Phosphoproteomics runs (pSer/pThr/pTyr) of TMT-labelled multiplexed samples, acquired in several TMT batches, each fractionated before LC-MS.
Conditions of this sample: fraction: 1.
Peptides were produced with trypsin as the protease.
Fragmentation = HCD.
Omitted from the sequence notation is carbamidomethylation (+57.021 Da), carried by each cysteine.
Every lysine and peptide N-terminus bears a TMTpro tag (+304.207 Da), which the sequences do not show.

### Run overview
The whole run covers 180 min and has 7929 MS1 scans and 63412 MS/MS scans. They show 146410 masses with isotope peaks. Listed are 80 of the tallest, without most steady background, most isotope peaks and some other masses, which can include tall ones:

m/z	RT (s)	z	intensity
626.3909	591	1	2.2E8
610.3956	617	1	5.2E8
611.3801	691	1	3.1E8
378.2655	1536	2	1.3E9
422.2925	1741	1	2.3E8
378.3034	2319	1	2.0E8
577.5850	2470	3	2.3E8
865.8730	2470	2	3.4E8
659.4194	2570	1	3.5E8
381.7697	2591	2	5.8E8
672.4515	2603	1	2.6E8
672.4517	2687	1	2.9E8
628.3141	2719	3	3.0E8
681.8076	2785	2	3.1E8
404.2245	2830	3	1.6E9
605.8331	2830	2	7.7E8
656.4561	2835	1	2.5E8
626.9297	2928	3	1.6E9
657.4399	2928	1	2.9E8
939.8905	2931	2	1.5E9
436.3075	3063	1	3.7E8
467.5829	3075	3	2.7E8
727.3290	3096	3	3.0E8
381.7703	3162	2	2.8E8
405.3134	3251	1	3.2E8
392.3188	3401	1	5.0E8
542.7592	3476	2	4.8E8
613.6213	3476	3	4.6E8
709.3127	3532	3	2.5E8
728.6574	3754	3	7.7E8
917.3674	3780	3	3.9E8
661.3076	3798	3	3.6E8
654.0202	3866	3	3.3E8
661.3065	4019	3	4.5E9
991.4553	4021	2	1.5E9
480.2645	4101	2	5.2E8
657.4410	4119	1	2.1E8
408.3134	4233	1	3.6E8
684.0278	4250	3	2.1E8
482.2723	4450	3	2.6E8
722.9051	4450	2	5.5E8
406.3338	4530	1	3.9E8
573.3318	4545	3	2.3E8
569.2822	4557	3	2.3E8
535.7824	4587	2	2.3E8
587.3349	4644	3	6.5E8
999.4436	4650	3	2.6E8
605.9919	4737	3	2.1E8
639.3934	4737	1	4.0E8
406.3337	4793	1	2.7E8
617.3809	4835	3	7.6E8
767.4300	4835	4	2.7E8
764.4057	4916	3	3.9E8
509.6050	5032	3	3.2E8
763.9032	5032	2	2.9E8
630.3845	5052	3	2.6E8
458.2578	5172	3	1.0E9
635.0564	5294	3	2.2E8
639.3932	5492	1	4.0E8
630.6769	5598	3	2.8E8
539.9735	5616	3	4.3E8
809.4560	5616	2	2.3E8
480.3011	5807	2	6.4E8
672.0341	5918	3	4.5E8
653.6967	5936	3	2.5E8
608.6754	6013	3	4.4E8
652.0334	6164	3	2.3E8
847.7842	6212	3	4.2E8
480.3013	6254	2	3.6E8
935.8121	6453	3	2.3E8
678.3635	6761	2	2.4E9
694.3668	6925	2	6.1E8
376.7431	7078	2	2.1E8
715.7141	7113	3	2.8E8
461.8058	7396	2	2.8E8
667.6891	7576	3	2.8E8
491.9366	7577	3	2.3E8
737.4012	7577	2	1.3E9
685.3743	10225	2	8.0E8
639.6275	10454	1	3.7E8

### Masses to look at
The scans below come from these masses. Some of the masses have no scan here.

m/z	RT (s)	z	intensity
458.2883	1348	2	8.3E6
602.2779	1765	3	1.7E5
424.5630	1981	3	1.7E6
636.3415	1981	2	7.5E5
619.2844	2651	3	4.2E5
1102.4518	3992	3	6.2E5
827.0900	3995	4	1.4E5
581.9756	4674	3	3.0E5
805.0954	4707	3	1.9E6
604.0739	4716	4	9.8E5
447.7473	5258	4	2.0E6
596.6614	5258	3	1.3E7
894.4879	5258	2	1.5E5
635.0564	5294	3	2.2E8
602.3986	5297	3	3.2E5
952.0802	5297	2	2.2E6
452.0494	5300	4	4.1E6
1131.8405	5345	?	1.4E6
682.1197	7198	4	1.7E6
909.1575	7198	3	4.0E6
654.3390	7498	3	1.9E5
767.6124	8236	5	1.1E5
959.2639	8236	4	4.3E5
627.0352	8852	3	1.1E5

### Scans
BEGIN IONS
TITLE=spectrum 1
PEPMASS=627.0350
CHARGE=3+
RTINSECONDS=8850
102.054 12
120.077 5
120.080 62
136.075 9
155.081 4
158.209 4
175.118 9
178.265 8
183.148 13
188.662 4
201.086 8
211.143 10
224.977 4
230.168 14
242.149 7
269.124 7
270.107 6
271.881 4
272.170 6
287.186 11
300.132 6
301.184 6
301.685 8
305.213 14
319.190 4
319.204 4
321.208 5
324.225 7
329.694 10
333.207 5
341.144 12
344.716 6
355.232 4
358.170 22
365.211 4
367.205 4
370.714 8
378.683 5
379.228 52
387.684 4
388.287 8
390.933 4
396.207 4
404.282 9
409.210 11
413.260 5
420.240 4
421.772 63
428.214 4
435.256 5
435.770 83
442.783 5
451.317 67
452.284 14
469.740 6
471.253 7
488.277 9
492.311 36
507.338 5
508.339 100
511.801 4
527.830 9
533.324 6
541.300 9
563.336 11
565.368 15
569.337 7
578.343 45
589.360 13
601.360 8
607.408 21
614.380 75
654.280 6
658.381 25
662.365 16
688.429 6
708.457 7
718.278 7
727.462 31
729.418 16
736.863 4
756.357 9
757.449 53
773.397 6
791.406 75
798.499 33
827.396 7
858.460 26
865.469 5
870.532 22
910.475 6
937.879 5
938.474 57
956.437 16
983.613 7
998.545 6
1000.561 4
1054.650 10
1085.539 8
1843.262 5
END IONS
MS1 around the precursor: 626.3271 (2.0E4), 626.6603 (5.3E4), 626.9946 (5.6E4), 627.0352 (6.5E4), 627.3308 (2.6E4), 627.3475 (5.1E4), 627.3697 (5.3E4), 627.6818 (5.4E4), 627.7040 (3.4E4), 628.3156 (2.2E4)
Top hit: VANVS[Phospho]LLALYK
Est. probability: 0.99
Interpreted peaks: immonium Y at 136.075 | intact tag at 305.213 | b1 at 404.282 | y1 at 451.317 | b3 at 589.360 | y2 at 614.380 | b4 at 688.429 | y3 at 727.462 | b5-H3PO4 at 757.449 | y4 at 798.499 | b6-H3PO4 at 870.532 | b7-H3PO4 at 983.613 | b8-H3PO4 at 1054.650

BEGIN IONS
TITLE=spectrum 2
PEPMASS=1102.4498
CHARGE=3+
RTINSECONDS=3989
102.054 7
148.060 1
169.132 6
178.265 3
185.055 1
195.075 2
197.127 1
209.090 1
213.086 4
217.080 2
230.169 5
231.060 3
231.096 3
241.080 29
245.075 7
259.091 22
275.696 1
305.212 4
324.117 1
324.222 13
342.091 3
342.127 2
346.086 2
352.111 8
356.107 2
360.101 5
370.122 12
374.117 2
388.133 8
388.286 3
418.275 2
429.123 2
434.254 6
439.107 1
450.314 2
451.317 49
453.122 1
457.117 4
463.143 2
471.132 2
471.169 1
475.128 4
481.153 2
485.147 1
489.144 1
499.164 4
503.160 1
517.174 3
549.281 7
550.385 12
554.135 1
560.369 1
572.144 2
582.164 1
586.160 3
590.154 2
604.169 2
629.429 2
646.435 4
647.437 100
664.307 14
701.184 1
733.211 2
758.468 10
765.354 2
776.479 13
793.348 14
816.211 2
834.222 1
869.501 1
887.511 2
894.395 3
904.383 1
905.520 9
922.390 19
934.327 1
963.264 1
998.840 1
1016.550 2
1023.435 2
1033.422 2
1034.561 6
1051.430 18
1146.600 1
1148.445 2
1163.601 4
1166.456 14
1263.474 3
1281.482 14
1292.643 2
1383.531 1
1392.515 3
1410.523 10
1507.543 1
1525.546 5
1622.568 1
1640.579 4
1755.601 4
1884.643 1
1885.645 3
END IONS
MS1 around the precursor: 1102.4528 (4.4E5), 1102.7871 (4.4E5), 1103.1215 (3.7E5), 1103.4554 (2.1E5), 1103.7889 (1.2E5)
Top hit: EDDEEEDDEDDDEEEEEEEPVK
Est. probability: 0.99
Interpreted peaks: immonium E at 102.054 | internal-PV-CO at 169.132 | internal-PV at 197.127 | internal-DE-CO at 217.080 | internal-DD at 231.060 | internal-EE-CO at 231.096 | internal-EE-H2O at 241.080 | internal-DE at 245.075 | internal-EE at 259.091 | y2++ at 275.696 | intact tag at 305.212 | y3++ at 324.222 | internal-DDE-H2O at 342.091 | internal-DDD at 346.086 | internal-DEE-H2O at 356.107 | internal-DDE at 360.101 | internal-EEE-H2O at 370.122 | internal-DEE at 374.117 | internal-EEE at 388.133 | b1 at 434.254 | y1 at 451.317 | internal-DDED at 475.128 | internal-DDEE at 489.144 | internal-DEEE at 503.160 | internal-EEEE at 517.174 | b2 at 549.281 | y2 at 550.385 | y3-H2O at 629.429 | y3 at 647.437 | b3 at 664.307 | y4-H2O at 758.468 | a4 at 765.354 | y4 at 776.479 | b4 at 793.348 | y5-H2O at 887.511 | a5 at 894.395 | b5-H2O at 904.383 | y5 at 905.520 | b5 at 922.390 | y6-H2O at 1016.550 | a6 at 1023.435 | b6-H2O at 1033.422 | y6 at 1034.561 | b6 at 1051.430 | b7-H2O at 1148.445 | y7 at 1163.601 | b7 at 1166.456 | b8-H2O at 1263.474 | b8 at 1281.482 | y8 at 1292.643 | b9-H2O at 1392.515 | b9 at 1410.523 | b10-H2O at 1507.543 | b10 at 1525.546 | b11-H2O at 1622.568 | b11 at 1640.579 | b12 at 1755.601 | b13 at 1884.643 | b13 13C at 1885.645

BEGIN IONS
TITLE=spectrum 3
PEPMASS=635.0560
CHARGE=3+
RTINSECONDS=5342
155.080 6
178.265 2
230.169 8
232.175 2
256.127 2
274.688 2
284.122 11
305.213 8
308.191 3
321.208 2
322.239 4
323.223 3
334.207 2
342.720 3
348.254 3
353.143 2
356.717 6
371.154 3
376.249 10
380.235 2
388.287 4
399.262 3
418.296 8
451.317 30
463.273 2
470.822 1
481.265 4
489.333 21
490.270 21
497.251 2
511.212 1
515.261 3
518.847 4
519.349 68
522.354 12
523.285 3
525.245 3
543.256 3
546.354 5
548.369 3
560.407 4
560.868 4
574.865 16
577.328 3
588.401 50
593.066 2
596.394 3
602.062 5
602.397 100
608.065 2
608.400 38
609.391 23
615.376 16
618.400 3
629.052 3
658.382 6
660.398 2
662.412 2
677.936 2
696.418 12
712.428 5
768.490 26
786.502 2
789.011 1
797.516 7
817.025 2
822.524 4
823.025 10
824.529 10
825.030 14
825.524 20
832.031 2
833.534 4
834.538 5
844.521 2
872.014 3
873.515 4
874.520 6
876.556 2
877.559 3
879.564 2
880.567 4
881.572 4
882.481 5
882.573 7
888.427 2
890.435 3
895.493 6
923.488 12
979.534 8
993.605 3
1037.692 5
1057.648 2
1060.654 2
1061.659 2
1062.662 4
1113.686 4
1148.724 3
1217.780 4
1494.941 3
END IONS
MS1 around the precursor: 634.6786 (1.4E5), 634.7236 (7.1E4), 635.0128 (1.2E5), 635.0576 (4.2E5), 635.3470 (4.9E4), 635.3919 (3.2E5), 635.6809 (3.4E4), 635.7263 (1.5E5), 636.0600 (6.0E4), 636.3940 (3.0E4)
Top hit: ALVPT[Phospho]PGKK
Est. probability: 0.99
Interpreted peaks: internal-PG at 155.080 | intact tag at 305.213 | a1 at 348.254 | b1 at 376.249 | y1 at 451.317 | y3++ at 470.822 | b2 at 489.333 | y4++ at 519.349 | a3 at 560.407 | y5-H3PO4++ at 560.868 | b3 at 588.401 | parent-H3PO4+++ at 602.397 | y6-H3PO4++ at 609.391 | parent-H2O+++ at 629.052 | y6++ at 658.382 | b8-H3PO4++ at 677.936 | b5-H3PO4 at 768.490 | y4 at 1037.692 | y6-H3PO4 at 1217.780

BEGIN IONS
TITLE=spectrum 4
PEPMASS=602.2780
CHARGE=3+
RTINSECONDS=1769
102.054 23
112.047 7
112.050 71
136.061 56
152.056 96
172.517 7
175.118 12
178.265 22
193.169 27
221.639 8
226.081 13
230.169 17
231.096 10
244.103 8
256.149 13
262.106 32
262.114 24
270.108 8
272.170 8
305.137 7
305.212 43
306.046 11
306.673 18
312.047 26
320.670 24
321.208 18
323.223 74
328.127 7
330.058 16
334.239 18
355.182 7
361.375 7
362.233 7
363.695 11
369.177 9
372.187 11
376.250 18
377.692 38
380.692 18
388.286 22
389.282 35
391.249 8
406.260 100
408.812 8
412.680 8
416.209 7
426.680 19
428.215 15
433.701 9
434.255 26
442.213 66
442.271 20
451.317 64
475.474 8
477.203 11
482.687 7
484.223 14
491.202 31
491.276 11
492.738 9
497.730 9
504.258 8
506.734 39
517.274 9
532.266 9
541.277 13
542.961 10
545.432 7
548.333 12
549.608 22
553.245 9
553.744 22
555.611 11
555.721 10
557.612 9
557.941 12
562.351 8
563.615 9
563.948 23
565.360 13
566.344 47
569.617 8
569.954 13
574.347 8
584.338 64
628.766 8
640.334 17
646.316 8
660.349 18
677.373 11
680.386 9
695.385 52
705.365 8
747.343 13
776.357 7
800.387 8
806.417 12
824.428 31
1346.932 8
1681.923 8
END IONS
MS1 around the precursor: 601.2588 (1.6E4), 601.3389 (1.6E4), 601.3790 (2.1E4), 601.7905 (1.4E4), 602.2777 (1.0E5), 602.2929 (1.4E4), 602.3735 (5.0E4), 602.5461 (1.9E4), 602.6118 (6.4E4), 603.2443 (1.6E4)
Top hit: HS[Phospho]ENEEEDK
Est. probability: 0.99
Interpreted peaks: immonium E at 102.054 | b1++ at 221.639 | b2-H3PO4++ at 256.149 | b2++ at 305.137 | intact tag at 305.212 | b3-H3PO4++ at 320.670 | b4-H3PO4++ at 377.692 | b4++ at 426.680 | b5-H3PO4++ at 442.213 | b1 at 442.271 | y1 at 451.317 | b5-NH3++ at 482.687 | b5++ at 491.202 | b6-H3PO4++ at 506.734 | y2-H2O at 548.333 | b6++ at 555.721 | y2 at 566.344 | parent-H3PO4+++ at 569.617 | parent-H3PO4+++ 13C at 569.954 | b8-H3PO4++ at 628.766 | b3-H3PO4 at 640.334 | y3-H2O at 677.373 | y3 at 695.385 | y4-H2O at 806.417 | y4 at 824.428

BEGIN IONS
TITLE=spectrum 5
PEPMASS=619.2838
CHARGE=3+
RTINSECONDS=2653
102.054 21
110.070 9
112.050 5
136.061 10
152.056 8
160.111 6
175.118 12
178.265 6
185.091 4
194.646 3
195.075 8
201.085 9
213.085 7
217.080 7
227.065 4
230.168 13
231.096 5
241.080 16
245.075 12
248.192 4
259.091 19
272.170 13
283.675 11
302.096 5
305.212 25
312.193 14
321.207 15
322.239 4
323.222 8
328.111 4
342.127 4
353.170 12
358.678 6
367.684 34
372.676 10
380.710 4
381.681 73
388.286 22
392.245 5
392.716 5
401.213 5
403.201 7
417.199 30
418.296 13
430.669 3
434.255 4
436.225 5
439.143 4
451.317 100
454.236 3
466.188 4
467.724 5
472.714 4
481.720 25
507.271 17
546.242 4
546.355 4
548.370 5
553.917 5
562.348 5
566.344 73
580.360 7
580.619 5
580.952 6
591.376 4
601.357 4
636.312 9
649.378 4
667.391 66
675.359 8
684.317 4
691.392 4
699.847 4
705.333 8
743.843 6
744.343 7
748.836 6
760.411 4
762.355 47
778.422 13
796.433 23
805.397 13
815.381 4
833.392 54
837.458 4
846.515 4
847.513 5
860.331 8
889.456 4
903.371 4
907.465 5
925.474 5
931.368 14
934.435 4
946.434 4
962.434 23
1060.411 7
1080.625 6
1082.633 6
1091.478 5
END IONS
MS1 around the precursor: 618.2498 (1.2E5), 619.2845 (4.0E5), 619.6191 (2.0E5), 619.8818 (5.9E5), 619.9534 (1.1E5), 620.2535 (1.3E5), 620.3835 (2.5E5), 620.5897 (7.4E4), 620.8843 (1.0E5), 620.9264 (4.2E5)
Top hit: SDES[Phospho]GAEETDK
Est. probability: 0.99
Interpreted peaks: immonium E at 102.054 | internal-AE at 201.085 | internal-ET-H2O at 213.085 | internal-TD at 217.080 | internal-DE-H2O at 227.065 | internal-ET at 231.096 | internal-EE-H2O at 241.080 | internal-DE at 245.075 | internal-EE at 259.091 | y2++ at 283.675 | intact tag at 305.212 | b1 at 392.245 | y1 at 451.317 | y5-H2O++ at 454.236 | b2 at 507.271 | y2 at 566.344 | b3 at 636.312 | y3-H2O at 649.378 | y3 at 667.391 | b4-H3PO4 at 705.333 | b5-H3PO4 at 762.355 | y4-H2O at 778.422 | y4 at 796.433 | b6-H3PO4 at 833.392 | b5 at 860.331 | a6 at 903.371 | y5-H2O at 907.465 | y5 at 925.474 | b6 at 931.368 | b7-H3PO4 at 962.434 | b7 at 1060.411 | b8-H3PO4 at 1091.478

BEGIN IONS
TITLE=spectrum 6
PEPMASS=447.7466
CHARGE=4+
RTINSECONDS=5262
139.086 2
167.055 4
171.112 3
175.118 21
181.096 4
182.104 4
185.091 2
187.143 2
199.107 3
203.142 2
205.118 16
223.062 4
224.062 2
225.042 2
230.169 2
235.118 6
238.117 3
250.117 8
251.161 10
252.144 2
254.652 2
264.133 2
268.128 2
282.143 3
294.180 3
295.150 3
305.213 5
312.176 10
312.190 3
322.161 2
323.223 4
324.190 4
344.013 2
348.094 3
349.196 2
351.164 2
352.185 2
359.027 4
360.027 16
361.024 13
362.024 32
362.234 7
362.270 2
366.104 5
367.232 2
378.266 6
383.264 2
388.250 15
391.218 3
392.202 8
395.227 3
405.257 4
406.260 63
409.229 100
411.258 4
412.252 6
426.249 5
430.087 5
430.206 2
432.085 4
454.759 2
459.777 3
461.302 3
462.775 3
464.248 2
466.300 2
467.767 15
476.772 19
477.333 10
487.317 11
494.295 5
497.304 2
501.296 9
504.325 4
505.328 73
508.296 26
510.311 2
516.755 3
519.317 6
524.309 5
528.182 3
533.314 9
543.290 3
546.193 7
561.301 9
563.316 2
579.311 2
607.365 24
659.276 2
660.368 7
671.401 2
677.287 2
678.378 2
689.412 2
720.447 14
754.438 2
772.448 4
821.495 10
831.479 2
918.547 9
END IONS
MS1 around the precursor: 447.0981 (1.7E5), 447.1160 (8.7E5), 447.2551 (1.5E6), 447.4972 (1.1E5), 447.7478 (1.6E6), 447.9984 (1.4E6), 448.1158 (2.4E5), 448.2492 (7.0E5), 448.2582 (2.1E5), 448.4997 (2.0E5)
Top hit: TVPST[Phospho]PTLVVPHR
Est. probability: 0.98
Interpreted peaks: internal-PT-CO at 171.112 | y1 at 175.118 | internal-PT-H2O at 181.096 | internal-PS at 185.091 | internal-PT at 199.107 | y3++ at 205.118 | internal-PH at 235.118 | y4++ at 254.652 | internal-PTL-H2O at 294.180 | y2-NH3 at 295.150 | intact tag at 305.213 | y2 at 312.176 | internal-PTL at 312.190 | internal-PST[Phospho]-H2O at 348.094 | internal-PST[Phospho] at 366.104 | a1 at 378.266 | y3-H2O at 391.218 | y3-NH3 at 392.202 | b1 at 406.260 | y3 at 409.229 | internal-PTLV at 411.258 | y8++ at 459.777 | a2 at 477.333 | b2-H2O at 487.317 | y9-H3PO4++ at 501.296 | b2 at 505.328 | y4 at 508.296 | y5 at 607.365 | b4-H2O at 671.401 | internal-PST[Phospho]PTL at 677.287 | b4 at 689.412 | y6 at 720.447 | b5-H3PO4 at 772.448 | y7 at 821.495 | y8 at 918.547

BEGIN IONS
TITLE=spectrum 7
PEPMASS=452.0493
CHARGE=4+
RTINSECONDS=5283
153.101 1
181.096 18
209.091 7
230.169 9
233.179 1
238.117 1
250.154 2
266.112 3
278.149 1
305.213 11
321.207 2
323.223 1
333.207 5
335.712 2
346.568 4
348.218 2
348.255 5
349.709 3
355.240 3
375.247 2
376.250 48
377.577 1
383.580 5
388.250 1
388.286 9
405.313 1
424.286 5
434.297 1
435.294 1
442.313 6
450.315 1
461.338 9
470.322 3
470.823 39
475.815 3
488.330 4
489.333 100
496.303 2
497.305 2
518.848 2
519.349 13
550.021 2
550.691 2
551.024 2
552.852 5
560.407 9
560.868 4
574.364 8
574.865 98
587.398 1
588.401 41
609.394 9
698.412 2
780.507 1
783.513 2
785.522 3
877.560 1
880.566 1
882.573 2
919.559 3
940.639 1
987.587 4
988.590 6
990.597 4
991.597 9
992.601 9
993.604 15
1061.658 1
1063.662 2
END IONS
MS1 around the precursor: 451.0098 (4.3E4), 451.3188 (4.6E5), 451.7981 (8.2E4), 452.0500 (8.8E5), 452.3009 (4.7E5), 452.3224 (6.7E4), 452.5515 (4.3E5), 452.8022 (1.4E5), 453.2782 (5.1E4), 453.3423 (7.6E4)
Against scan 3, the neutral mass is about 97.98 Da lighter. Shared peaks include scan 3's b1, b2, b3, y3++ and y4++. Moved by the same mass, divided by the ion's charge: that scan's y6++ to 609.394.
Top hit: ALVPT[Dehydrated]PGKK
Est. probability: 0.90
Interpreted peaks: internal-PT[Dehydrated]-CO at 153.101 | internal-PT[Dehydrated] at 181.096 | internal-T[Dehydrated]PG at 238.117 | internal-PT[Dehydrated]P at 278.149 | intact tag at 305.213 | y4+++ at 346.568 | a1 at 348.255 | b1 at 376.250 | y2++ at 442.313 | a2 at 461.338 | y3++ at 470.823 | b2 at 489.333 | y4++ at 519.349 | a3 at 560.407 | y5++ at 560.868 | b3 at 588.401 | y6++ at 609.394 | y3 at 940.639

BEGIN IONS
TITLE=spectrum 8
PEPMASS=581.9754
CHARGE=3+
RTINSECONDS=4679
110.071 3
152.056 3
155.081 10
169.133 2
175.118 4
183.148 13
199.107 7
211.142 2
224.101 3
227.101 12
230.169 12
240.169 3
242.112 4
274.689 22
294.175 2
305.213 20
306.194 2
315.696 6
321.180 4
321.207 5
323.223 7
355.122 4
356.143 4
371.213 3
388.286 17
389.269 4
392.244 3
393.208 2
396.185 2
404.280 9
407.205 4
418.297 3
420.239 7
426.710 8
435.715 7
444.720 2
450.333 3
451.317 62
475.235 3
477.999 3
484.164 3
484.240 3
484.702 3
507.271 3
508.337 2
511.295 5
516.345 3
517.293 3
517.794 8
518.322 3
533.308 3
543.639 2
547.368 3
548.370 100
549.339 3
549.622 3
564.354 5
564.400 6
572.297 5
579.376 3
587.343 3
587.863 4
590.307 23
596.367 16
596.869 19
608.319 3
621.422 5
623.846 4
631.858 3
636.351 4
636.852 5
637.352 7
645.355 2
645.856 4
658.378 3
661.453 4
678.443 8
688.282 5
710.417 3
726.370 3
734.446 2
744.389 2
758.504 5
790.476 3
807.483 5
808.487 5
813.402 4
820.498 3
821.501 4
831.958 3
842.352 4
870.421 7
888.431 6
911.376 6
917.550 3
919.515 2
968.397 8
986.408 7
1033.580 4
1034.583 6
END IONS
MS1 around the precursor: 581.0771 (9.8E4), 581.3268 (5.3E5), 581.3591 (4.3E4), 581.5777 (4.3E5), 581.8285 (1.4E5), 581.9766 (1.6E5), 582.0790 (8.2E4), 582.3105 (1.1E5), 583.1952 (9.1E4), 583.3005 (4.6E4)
Top hit: DST[Phospho]PGSGPLPK
Est. probability: 0.95
Interpreted peaks: internal-PGS-H2O at 224.101 | internal-PGS at 242.112 | y2++ at 274.689 | intact tag at 305.213 | a1 at 392.244 | internal-PGSGP at 396.185 | b1 at 420.239 | y1 at 451.317 | b2 at 507.271 | y2 at 548.370 | b3-H3PO4 at 590.307 | y3 at 661.453 | b3 at 688.282 | y4 at 758.504 | b5 at 842.352 | b7-H3PO4 at 888.431 | b6-H2O at 911.376 | b7-H2O at 968.397 | b7 at 986.408

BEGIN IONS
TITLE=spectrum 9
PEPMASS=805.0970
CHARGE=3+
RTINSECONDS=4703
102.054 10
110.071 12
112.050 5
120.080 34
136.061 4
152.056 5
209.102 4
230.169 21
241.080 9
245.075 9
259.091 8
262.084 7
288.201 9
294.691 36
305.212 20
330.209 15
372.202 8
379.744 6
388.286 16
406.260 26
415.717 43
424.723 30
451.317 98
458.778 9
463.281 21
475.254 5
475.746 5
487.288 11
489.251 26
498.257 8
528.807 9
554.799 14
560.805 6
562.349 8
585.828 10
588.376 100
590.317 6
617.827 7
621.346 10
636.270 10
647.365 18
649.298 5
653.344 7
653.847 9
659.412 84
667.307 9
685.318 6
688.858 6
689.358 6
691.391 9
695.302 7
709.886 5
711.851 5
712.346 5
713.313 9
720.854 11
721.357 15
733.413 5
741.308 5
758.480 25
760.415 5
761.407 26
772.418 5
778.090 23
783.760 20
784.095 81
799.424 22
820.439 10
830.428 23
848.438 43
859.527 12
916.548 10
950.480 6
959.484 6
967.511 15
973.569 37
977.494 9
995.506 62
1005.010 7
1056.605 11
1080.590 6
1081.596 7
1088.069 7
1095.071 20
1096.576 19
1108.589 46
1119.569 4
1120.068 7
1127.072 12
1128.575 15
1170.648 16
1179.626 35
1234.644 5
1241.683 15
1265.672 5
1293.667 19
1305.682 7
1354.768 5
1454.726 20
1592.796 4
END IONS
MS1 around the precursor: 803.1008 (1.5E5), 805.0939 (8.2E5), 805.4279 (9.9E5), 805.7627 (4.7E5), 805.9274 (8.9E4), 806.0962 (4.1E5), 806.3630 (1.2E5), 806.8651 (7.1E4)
Top hit: TGPSNSFLANM[Oxidation]GGTVAHK
Est. probability: 0.99
Interpreted peaks: immonium H at 110.071 | immonium F at 120.080 | internal-AH at 209.102 | internal-NM[Oxidation] at 262.084 | y2++ at 294.691 | intact tag at 305.212 | y3++ at 330.209 | y4++ at 379.744 | b1 at 406.260 | y1 at 451.317 | y6++ at 458.778 | b2 at 463.281 | y7++ at 487.288 | y8-CH4SO++ at 528.807 | y8++ at 560.805 | y9-CH4SO++ at 585.828 | y2 at 588.376 | y9++ at 617.827 | y10-CH4SO++ at 621.346 | b4 at 647.365 | y10++ at 653.344 | y10++ 13C at 653.847 | y3 at 659.412 | y11++ at 709.886 | a5 at 733.413 | y4 at 758.480 | b5 at 761.407 | parent-CH4SO+++ at 783.760 | parent-NH3+++ at 799.424 | a6 at 820.439 | b6-H2O at 830.428 | b6 at 848.438 | y5 at 859.527 | y6 at 916.548 | a7 at 967.511 | y7 at 973.569 | b7-H2O at 977.494 | b7 at 995.506 | y8-CH4SO at 1056.605 | a8 at 1080.590 | a8 13C at 1081.596 | b8 at 1108.589 | y9-CH4SO at 1170.648 | b9 at 1179.626 | y9 at 1234.644 | y10-CH4SO at 1241.683 | a10 at 1265.672 | b10 at 1293.667 | y10 at 1305.682 | y11-CH4SO at 1354.768

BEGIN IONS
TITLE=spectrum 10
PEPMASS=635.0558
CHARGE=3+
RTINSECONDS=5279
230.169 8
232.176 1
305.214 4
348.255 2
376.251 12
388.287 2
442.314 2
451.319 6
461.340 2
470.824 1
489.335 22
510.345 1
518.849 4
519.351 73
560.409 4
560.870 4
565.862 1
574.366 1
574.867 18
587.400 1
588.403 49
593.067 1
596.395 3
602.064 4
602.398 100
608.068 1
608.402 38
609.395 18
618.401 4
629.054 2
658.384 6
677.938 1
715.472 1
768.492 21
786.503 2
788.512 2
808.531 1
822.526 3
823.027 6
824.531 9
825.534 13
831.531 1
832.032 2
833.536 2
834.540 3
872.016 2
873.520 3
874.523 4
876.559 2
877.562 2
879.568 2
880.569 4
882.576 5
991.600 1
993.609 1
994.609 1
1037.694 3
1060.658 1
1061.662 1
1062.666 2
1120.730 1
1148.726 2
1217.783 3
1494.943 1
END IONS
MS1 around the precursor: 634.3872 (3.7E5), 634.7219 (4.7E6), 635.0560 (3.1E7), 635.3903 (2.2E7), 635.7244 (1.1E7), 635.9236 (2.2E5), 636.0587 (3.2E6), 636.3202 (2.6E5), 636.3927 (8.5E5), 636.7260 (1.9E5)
Same precursor as scan 3. Recurring here: that scan's b1, b2, b3, y1, y3++, y4, y4++ and y6++.
Top hit: ALVPT[Phospho]PGKK
Est. probability: 0.99
Interpreted peaks: intact tag at 305.214 | a1 at 348.255 | b1 at 376.251 | y2++ at 442.314 | y1 at 451.319 | a2 at 461.340 | y3++ at 470.824 | b2 at 489.335 | y4++ at 519.351 | a3 at 560.409 | y5-H3PO4++ at 560.870 | b3 at 588.403 | parent-H3PO4+++ at 602.398 | y6-H3PO4++ at 609.395 | parent-H2O+++ at 629.054 | y6++ at 658.384 | b8-H3PO4++ at 677.938 | y8-H3PO4++ at 715.472 | b5-H3PO4 at 768.492 | y4 at 1037.694 | y5-H3PO4 at 1120.730 | y6-H3PO4 at 1217.783

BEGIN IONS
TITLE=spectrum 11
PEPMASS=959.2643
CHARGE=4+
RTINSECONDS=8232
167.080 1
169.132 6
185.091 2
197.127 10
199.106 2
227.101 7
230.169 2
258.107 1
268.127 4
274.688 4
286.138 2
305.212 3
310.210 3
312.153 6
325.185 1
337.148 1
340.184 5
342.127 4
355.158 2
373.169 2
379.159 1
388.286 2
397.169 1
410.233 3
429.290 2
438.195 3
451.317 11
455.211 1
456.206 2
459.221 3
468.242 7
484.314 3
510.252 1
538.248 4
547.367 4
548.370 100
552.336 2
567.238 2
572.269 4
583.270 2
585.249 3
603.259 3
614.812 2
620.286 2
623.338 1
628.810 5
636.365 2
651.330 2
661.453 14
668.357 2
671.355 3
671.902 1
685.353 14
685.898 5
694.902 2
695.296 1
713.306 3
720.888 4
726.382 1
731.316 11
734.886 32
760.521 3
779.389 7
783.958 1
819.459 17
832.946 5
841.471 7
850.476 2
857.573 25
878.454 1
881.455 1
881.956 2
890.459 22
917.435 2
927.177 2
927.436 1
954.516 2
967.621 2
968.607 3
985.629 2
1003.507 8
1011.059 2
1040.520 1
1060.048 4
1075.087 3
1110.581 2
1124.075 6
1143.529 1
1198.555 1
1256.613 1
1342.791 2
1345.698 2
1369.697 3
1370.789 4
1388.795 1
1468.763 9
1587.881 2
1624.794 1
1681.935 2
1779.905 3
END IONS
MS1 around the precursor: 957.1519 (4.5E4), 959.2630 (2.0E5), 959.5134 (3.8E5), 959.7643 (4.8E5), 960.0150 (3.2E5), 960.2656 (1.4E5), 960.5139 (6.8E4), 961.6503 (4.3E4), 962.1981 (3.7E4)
Top hit: SSTRT[Phospho]PELIVPVDPELQPSTSTEQPVIPK
Est. probability: 0.45
Also possible: SS[Phospho]TRTPELIVPVDPELQPSTSTEQPVIPK, 0.35; SST[Phospho]RTPELIVPVDPELQPSTSTEQPVIPK, 0.15
Interpreted peaks, assuming the first: internal-PS-H2O at 167.080 | internal-VP-CO at 169.132 | internal-PS at 185.091 | internal-VP at 197.127 | internal-PE-CO at 199.106 | internal-PE at 227.101 | internal-EQ at 258.107 | internal-PST-H2O at 268.127 | y2++ at 274.688 | internal-PST at 286.138 | intact tag at 305.212 | internal-IVP at 310.210 | internal-PVD at 312.153 | internal-QPV at 325.185 | internal-EQP-H2O at 337.148 | internal-PEL at 340.184 | internal-DPE at 342.127 | internal-EQP at 355.158 | internal-PSTS at 373.169 | b5-H3PO4++ at 410.233 | y5++ at 429.290 | y1 at 451.317 | internal-DPEL at 455.211 | internal-TEQP at 456.206 | b5++ at 459.221 | internal-PELQ at 468.242 | internal-PVDPE at 538.248 | y2 at 548.370 | internal-PELIV at 552.336 | b7++ at 572.269 | internal-PSTSTE at 603.259 | b8++ at 628.810 | b9-H3PO4++ at 636.365 | internal-PVDPEL at 651.330 | y3 at 661.453 | b9++ at 685.353 | b10-H3PO4++ at 685.898 | b10++ at 734.886 | y4 at 760.521 | b12-H3PO4++ at 783.958 | b5-H3PO4 at 819.459 | b12++ at 832.946 | b13-H3PO4++ at 841.471 | y5 at 857.573 | b13-H2O++ at 881.455 | b13-H2O++ 13C at 881.956 | b13++ at 890.459 | b5 at 917.435 | b15-H3PO4++ at 954.516 | y6-NH3 at 968.607 | y6 at 985.629 | b15++ at 1003.507 | b16-H3PO4++ at 1011.059 | b16++ at 1060.048 | b17-H3PO4++ at 1075.087 | b17++ at 1124.075 | b7 at 1143.529 | b8 at 1256.613 | b9 at 1369.697 | b10-H3PO4 at 1370.789 | b10 at 1468.763 | y12 at 1587.881 | b13-H3PO4 at 1681.935 | b13 at 1779.905

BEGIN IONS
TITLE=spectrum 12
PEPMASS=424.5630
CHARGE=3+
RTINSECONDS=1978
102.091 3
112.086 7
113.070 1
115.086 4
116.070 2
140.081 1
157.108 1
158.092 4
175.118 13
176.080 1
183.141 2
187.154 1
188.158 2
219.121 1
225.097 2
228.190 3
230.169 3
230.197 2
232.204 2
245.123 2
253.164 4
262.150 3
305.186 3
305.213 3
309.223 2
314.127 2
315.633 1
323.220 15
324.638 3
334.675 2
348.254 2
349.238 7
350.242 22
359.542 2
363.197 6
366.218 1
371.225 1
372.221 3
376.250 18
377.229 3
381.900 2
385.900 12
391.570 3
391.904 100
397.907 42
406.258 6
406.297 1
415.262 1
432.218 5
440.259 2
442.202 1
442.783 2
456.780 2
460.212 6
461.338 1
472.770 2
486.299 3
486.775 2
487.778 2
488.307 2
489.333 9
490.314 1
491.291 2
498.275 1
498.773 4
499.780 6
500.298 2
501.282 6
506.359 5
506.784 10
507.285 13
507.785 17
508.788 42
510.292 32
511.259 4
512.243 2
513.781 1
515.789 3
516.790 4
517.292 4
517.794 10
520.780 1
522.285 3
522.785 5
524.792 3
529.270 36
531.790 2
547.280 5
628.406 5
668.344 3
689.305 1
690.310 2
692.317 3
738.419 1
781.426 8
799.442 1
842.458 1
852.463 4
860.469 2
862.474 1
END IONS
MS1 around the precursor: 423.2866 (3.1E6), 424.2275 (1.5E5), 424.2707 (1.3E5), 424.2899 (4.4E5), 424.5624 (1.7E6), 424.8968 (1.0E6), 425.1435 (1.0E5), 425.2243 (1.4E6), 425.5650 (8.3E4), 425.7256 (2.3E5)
Top hit: ALRPS[Phospho]TSR
Est. probability: 0.98
Interpreted peaks: immonium R-NH3 at 112.086 | y1-H2O at 157.108 | y1-NH3 at 158.092 | y1 at 175.118 | y2-NH3 at 245.123 | y2 at 262.150 | intact tag at 305.213 | y5++ at 314.127 | b3++ at 323.220 | a1 at 348.254 | y3 at 363.197 | b1 at 376.250 | parent-H3PO4+++ at 391.904 | b5-H3PO4++ at 406.258 | y4-H3PO4 at 432.218 | b6-H3PO4++ at 456.780 | a2 at 461.338 | b2 at 489.333 | b7-H3PO4++ at 500.298 | y5-H3PO4 at 529.270 | b3-NH3 at 628.406

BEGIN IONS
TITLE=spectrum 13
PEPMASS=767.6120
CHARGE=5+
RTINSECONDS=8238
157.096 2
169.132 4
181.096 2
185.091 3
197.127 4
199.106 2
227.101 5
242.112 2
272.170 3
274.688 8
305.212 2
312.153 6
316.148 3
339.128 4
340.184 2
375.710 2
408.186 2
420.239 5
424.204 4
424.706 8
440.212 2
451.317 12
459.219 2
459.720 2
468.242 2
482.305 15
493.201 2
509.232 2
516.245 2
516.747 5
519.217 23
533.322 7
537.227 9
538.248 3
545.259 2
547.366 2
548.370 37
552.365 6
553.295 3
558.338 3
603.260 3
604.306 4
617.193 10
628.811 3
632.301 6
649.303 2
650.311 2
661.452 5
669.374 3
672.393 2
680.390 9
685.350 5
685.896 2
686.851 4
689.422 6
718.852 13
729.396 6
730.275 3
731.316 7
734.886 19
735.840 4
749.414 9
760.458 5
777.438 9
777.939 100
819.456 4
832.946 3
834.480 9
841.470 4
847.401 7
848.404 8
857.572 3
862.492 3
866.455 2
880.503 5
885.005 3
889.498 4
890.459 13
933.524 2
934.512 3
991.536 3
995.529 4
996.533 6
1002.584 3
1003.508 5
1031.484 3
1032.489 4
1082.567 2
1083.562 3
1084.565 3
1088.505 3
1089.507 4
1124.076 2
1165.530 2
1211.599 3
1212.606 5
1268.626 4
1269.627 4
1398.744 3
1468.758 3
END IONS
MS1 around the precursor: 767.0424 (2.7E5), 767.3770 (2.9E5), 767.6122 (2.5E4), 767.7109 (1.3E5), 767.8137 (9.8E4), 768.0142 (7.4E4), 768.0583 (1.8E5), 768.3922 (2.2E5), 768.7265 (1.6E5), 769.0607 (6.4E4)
Top hit: SSTRT[Phospho]PELIVPVDPELQPSTSTEQPVIPK
Est. probability: 0.45
Also possible: SS[Phospho]TRTPELIVPVDPELQPSTSTEQPVIPK, 0.15; S[Phospho]STRTPELIVPVDPELQPSTSTEQPVIPK, 0.15; SST[Phospho]RTPELIVPVDPELQPSTSTEQPVIPK, 0.10
Interpreted peaks, assuming the first: y2++ at 274.688 | intact tag at 305.212 | internal-PVD at 312.153 | internal-PEL at 340.184 | y1 at 451.317 | b5++ at 459.219 | b5++ 13C at 459.720 | internal-PELQ at 468.242 | internal-PVDPE at 538.248 | y2 at 548.370 | internal-PSTSTE at 603.260 | b8++ at 628.811 | y3 at 661.452 | b9++ at 685.350 | b10-H3PO4++ at 685.896 | b10++ at 734.886 | b5-H3PO4 at 819.456 | b12++ at 832.946 | b13-H3PO4++ at 841.470 | y5 at 857.572 | b13++ at 890.459 | b15++ at 1003.508 | b17++ at 1124.076 | b10 at 1468.758

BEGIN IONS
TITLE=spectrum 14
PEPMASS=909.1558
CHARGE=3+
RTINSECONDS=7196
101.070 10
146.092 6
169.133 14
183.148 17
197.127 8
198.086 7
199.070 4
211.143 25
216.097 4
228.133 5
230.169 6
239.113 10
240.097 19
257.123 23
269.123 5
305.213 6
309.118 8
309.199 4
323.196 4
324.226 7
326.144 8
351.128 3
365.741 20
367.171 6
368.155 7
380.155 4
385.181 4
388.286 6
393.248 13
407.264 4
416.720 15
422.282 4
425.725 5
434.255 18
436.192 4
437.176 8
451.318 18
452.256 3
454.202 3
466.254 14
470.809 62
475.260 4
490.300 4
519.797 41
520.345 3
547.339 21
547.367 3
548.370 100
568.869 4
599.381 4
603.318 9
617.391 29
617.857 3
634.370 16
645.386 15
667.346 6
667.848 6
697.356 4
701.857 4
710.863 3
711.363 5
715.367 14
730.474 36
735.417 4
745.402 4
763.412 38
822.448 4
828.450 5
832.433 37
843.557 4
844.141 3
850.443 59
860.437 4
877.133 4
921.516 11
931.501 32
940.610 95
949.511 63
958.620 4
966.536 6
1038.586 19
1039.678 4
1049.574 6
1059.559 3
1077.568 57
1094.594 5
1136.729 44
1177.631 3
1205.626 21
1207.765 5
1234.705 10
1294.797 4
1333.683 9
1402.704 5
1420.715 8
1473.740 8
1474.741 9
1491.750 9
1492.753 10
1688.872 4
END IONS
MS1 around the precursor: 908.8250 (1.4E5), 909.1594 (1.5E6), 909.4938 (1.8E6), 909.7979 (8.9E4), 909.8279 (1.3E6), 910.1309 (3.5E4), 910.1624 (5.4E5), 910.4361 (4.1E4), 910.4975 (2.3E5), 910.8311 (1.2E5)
Top hit: ELSESVQQQSAPVPLIS[Phospho]PK
Est. probability: 0.99
Interpreted peaks: immonium Q at 101.070 | internal-PV-CO at 169.133 | internal-PL-CO at 183.148 | internal-PV at 197.127 | internal-QS-H2O at 198.086 | internal-PL at 211.143 | internal-QS at 216.097 | internal-VQ at 228.133 | internal-QQ at 257.123 | intact tag at 305.213 | y3-H3PO4++ at 309.199 | internal-PLI at 324.226 | y4-H3PO4++ at 365.741 | internal-QQQ at 385.181 | internal-PVPL at 407.264 | y5-H3PO4++ at 422.282 | b1 at 434.255 | y1 at 451.318 | y6-H3PO4++ at 470.809 | y6++ at 519.797 | y7-H3PO4++ at 520.345 | b2 at 547.339 | y2 at 548.370 | y8-H3PO4++ at 568.869 | y3-H3PO4 at 617.391 | y8++ at 617.857 | b3 at 634.370 | y3-H2O at 697.356 | y3 at 715.367 | y4-H3PO4 at 730.474 | a4 at 735.417 | b4-H2O at 745.402 | b4 at 763.412 | a5 at 822.448 | y4 at 828.450 | b5-H2O at 832.433 | y5-H3PO4 at 843.557 | b5 at 850.443 | a6 at 921.516 | b6-H2O at 931.501 | y6-H3PO4 at 940.610 | b6 at 949.511 | y6 at 1038.586 | y7-H3PO4 at 1039.678 | a7 at 1049.574 | b7-H2O at 1059.559 | b7 at 1077.568 | y8-H3PO4 at 1136.729 | a8 at 1177.631 | b8 at 1205.626 | y9-H3PO4 at 1207.765 | y8 at 1234.705 | y10-H3PO4 at 1294.797 | b9 at 1333.683 | b10-H2O at 1402.704 | b10 at 1420.715 | b11-H2O at 1473.740 | b11-H2O 13C at 1474.741 | b11 at 1491.750 | b11 13C at 1492.753

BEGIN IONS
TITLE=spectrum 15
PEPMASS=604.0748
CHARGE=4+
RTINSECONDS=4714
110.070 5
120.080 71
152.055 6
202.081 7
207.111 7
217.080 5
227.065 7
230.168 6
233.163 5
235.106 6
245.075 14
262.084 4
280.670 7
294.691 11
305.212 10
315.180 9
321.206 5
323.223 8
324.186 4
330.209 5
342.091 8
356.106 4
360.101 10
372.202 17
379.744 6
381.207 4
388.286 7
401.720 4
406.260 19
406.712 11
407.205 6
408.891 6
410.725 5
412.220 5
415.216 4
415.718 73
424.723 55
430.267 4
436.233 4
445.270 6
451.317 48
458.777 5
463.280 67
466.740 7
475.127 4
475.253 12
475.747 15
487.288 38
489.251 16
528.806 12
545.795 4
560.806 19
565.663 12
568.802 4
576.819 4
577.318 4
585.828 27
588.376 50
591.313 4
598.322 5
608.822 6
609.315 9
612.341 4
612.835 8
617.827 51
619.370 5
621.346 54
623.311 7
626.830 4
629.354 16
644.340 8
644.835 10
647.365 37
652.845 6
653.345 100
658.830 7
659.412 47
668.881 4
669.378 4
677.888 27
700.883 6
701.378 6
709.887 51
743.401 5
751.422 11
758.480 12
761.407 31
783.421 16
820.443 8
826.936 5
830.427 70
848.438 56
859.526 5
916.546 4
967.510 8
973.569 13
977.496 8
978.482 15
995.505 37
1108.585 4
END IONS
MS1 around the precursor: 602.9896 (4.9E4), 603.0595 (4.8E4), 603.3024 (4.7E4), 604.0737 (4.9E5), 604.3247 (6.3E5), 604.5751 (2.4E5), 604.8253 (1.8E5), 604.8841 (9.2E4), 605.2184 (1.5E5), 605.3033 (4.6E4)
Same neutral mass as scan 9, in a different charge state and at about the same time. The peaks in common include scan 9's y6, y6++, y7, y7++, y8++, y9++, y10++ and y11++.
Top hit: TGPSNSFLANM[Oxidation]GGTVAHK
Est. probability: 0.99
Interpreted peaks: immonium H at 110.070 | immonium F at 120.080 | internal-SN at 202.081 | internal-SF-CO at 207.111 | internal-SF at 235.106 | internal-NM[Oxidation] at 262.084 | y2++ at 294.691 | intact tag at 305.212 | y3++ at 330.209 | y4++ at 379.744 | b1 at 406.260 | y9+++ at 412.220 | y5++ at 430.267 | b2-H2O at 445.270 | y1 at 451.317 | y6++ at 458.777 | b2 at 463.280 | y7++ at 487.288 | y8-CH4SO++ at 528.806 | y8++ at 560.806 | y9-CH4SO++ at 585.828 | y2 at 588.376 | y9-H2O++ at 608.822 | y9-NH3++ at 609.315 | y9++ at 617.827 | a4 at 619.370 | y10-CH4SO++ at 621.346 | b4-H2O at 629.354 | y10-H2O++ at 644.340 | y10-NH3++ at 644.835 | b4 at 647.365 | y10++ at 653.345 | y3 at 659.412 | y11-CH4SO++ at 677.888 | y11-H2O++ at 700.883 | y11-NH3++ at 701.378 | y11++ at 709.887 | b5-H2O at 743.401 | y12-CH4SO++ at 751.422 | y4 at 758.480 | b5 at 761.407 | y12++ at 783.421 | a6 at 820.443 | y13++ at 826.936 | b6-H2O at 830.427 | b6 at 848.438 | y5 at 859.526 | y6 at 916.546 | a7 at 967.510 | y7 at 973.569 | b7-H2O at 977.496 | b7-NH3 at 978.482 | b7 at 995.505 | b8 at 1108.585

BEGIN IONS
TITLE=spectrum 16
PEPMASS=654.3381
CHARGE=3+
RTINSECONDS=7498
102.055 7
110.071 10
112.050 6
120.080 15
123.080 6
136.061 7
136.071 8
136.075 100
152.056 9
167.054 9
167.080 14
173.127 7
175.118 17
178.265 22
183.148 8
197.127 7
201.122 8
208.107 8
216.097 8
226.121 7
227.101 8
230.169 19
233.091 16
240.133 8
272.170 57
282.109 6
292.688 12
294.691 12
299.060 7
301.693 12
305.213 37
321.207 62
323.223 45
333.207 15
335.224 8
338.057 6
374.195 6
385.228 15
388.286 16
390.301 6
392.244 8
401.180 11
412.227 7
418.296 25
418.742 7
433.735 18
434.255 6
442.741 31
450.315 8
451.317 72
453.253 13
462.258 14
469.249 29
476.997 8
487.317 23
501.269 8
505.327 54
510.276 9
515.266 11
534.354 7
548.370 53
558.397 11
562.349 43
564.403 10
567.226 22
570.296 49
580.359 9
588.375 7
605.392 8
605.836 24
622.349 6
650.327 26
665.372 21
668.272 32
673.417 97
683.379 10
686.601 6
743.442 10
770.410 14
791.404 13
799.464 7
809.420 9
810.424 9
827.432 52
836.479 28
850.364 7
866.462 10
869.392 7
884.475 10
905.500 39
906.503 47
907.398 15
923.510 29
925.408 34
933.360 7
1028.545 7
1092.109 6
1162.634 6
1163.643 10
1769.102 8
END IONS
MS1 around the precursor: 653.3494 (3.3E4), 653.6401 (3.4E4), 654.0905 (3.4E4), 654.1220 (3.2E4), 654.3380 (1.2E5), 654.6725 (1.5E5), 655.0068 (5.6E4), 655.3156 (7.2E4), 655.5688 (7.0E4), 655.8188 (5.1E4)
Top hit: LSPAYSLGSLTGAS[Phospho]PR
Est. probability: 0.98
Interpreted peaks: immonium Y at 136.075 | internal-SL-CO at 173.127 | y1 at 175.118 | internal-SL at 201.122 | y2 at 272.170 | intact tag at 305.213 | a1 at 390.301 | y4-H3PO4 at 412.227 | b1 at 418.296 | y5-H3PO4 at 469.249 | b2-H2O at 487.317 | b2 at 505.327 | y5 at 567.226 | y6-H3PO4 at 570.296 | y6 at 668.272 | b4 at 673.417 | y7-H3PO4 at 683.379 | y8-H3PO4 at 770.410 | y9-H3PO4 at 827.432 | b5 at 836.479 | b6-H2O at 905.500 | y9-H2O at 907.398 | b6 at 923.510 | y9 at 925.408 | b9-H2O at 1162.634

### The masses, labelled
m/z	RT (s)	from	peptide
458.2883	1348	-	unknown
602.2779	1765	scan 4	HS[Phospho]ENEEEDK
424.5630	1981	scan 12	ALRPS[Phospho]TSR
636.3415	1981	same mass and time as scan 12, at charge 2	ALRPS[Phospho]TSR
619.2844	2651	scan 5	SDES[Phospho]GAEETDK
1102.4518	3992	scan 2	EDDEEEDDEDDDEEEEEEEPVK
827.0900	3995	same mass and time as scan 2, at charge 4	EDDEEEDDEDDDEEEEEEEPVK
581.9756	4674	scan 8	DST[Phospho]PGSGPLPK
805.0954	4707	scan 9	TGPSNSFLANM[Oxidation]GGTVAHK
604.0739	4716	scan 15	TGPSNSFLANM[Oxidation]GGTVAHK
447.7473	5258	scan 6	TVPST[Phospho]PTLVVPHR
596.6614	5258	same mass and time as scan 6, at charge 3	TVPST[Phospho]PTLVVPHR
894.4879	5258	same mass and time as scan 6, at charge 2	TVPST[Phospho]PTLVVPHR
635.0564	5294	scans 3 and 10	ALVPT[Phospho]PGKK
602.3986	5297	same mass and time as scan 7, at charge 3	ALVPT[Dehydrated]PGKK
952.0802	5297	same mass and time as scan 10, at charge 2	ALVPT[Phospho]PGKK
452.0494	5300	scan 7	ALVPT[Dehydrated]PGKK
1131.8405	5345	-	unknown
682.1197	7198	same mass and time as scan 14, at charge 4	ELSESVQQQSAPVPLIS[Phospho]PK
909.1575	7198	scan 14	ELSESVQQQSAPVPLIS[Phospho]PK
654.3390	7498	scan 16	LSPAYSLGSLTGAS[Phospho]PR
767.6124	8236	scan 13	SSTRT[Phospho]PELIVPVDPELQPSTSTEQPVIPK (site uncertain)
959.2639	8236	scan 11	SSTRT[Phospho]PELIVPVDPELQPSTSTEQPVIPK (site uncertain)
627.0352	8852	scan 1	VANVS[Phospho]LLALYK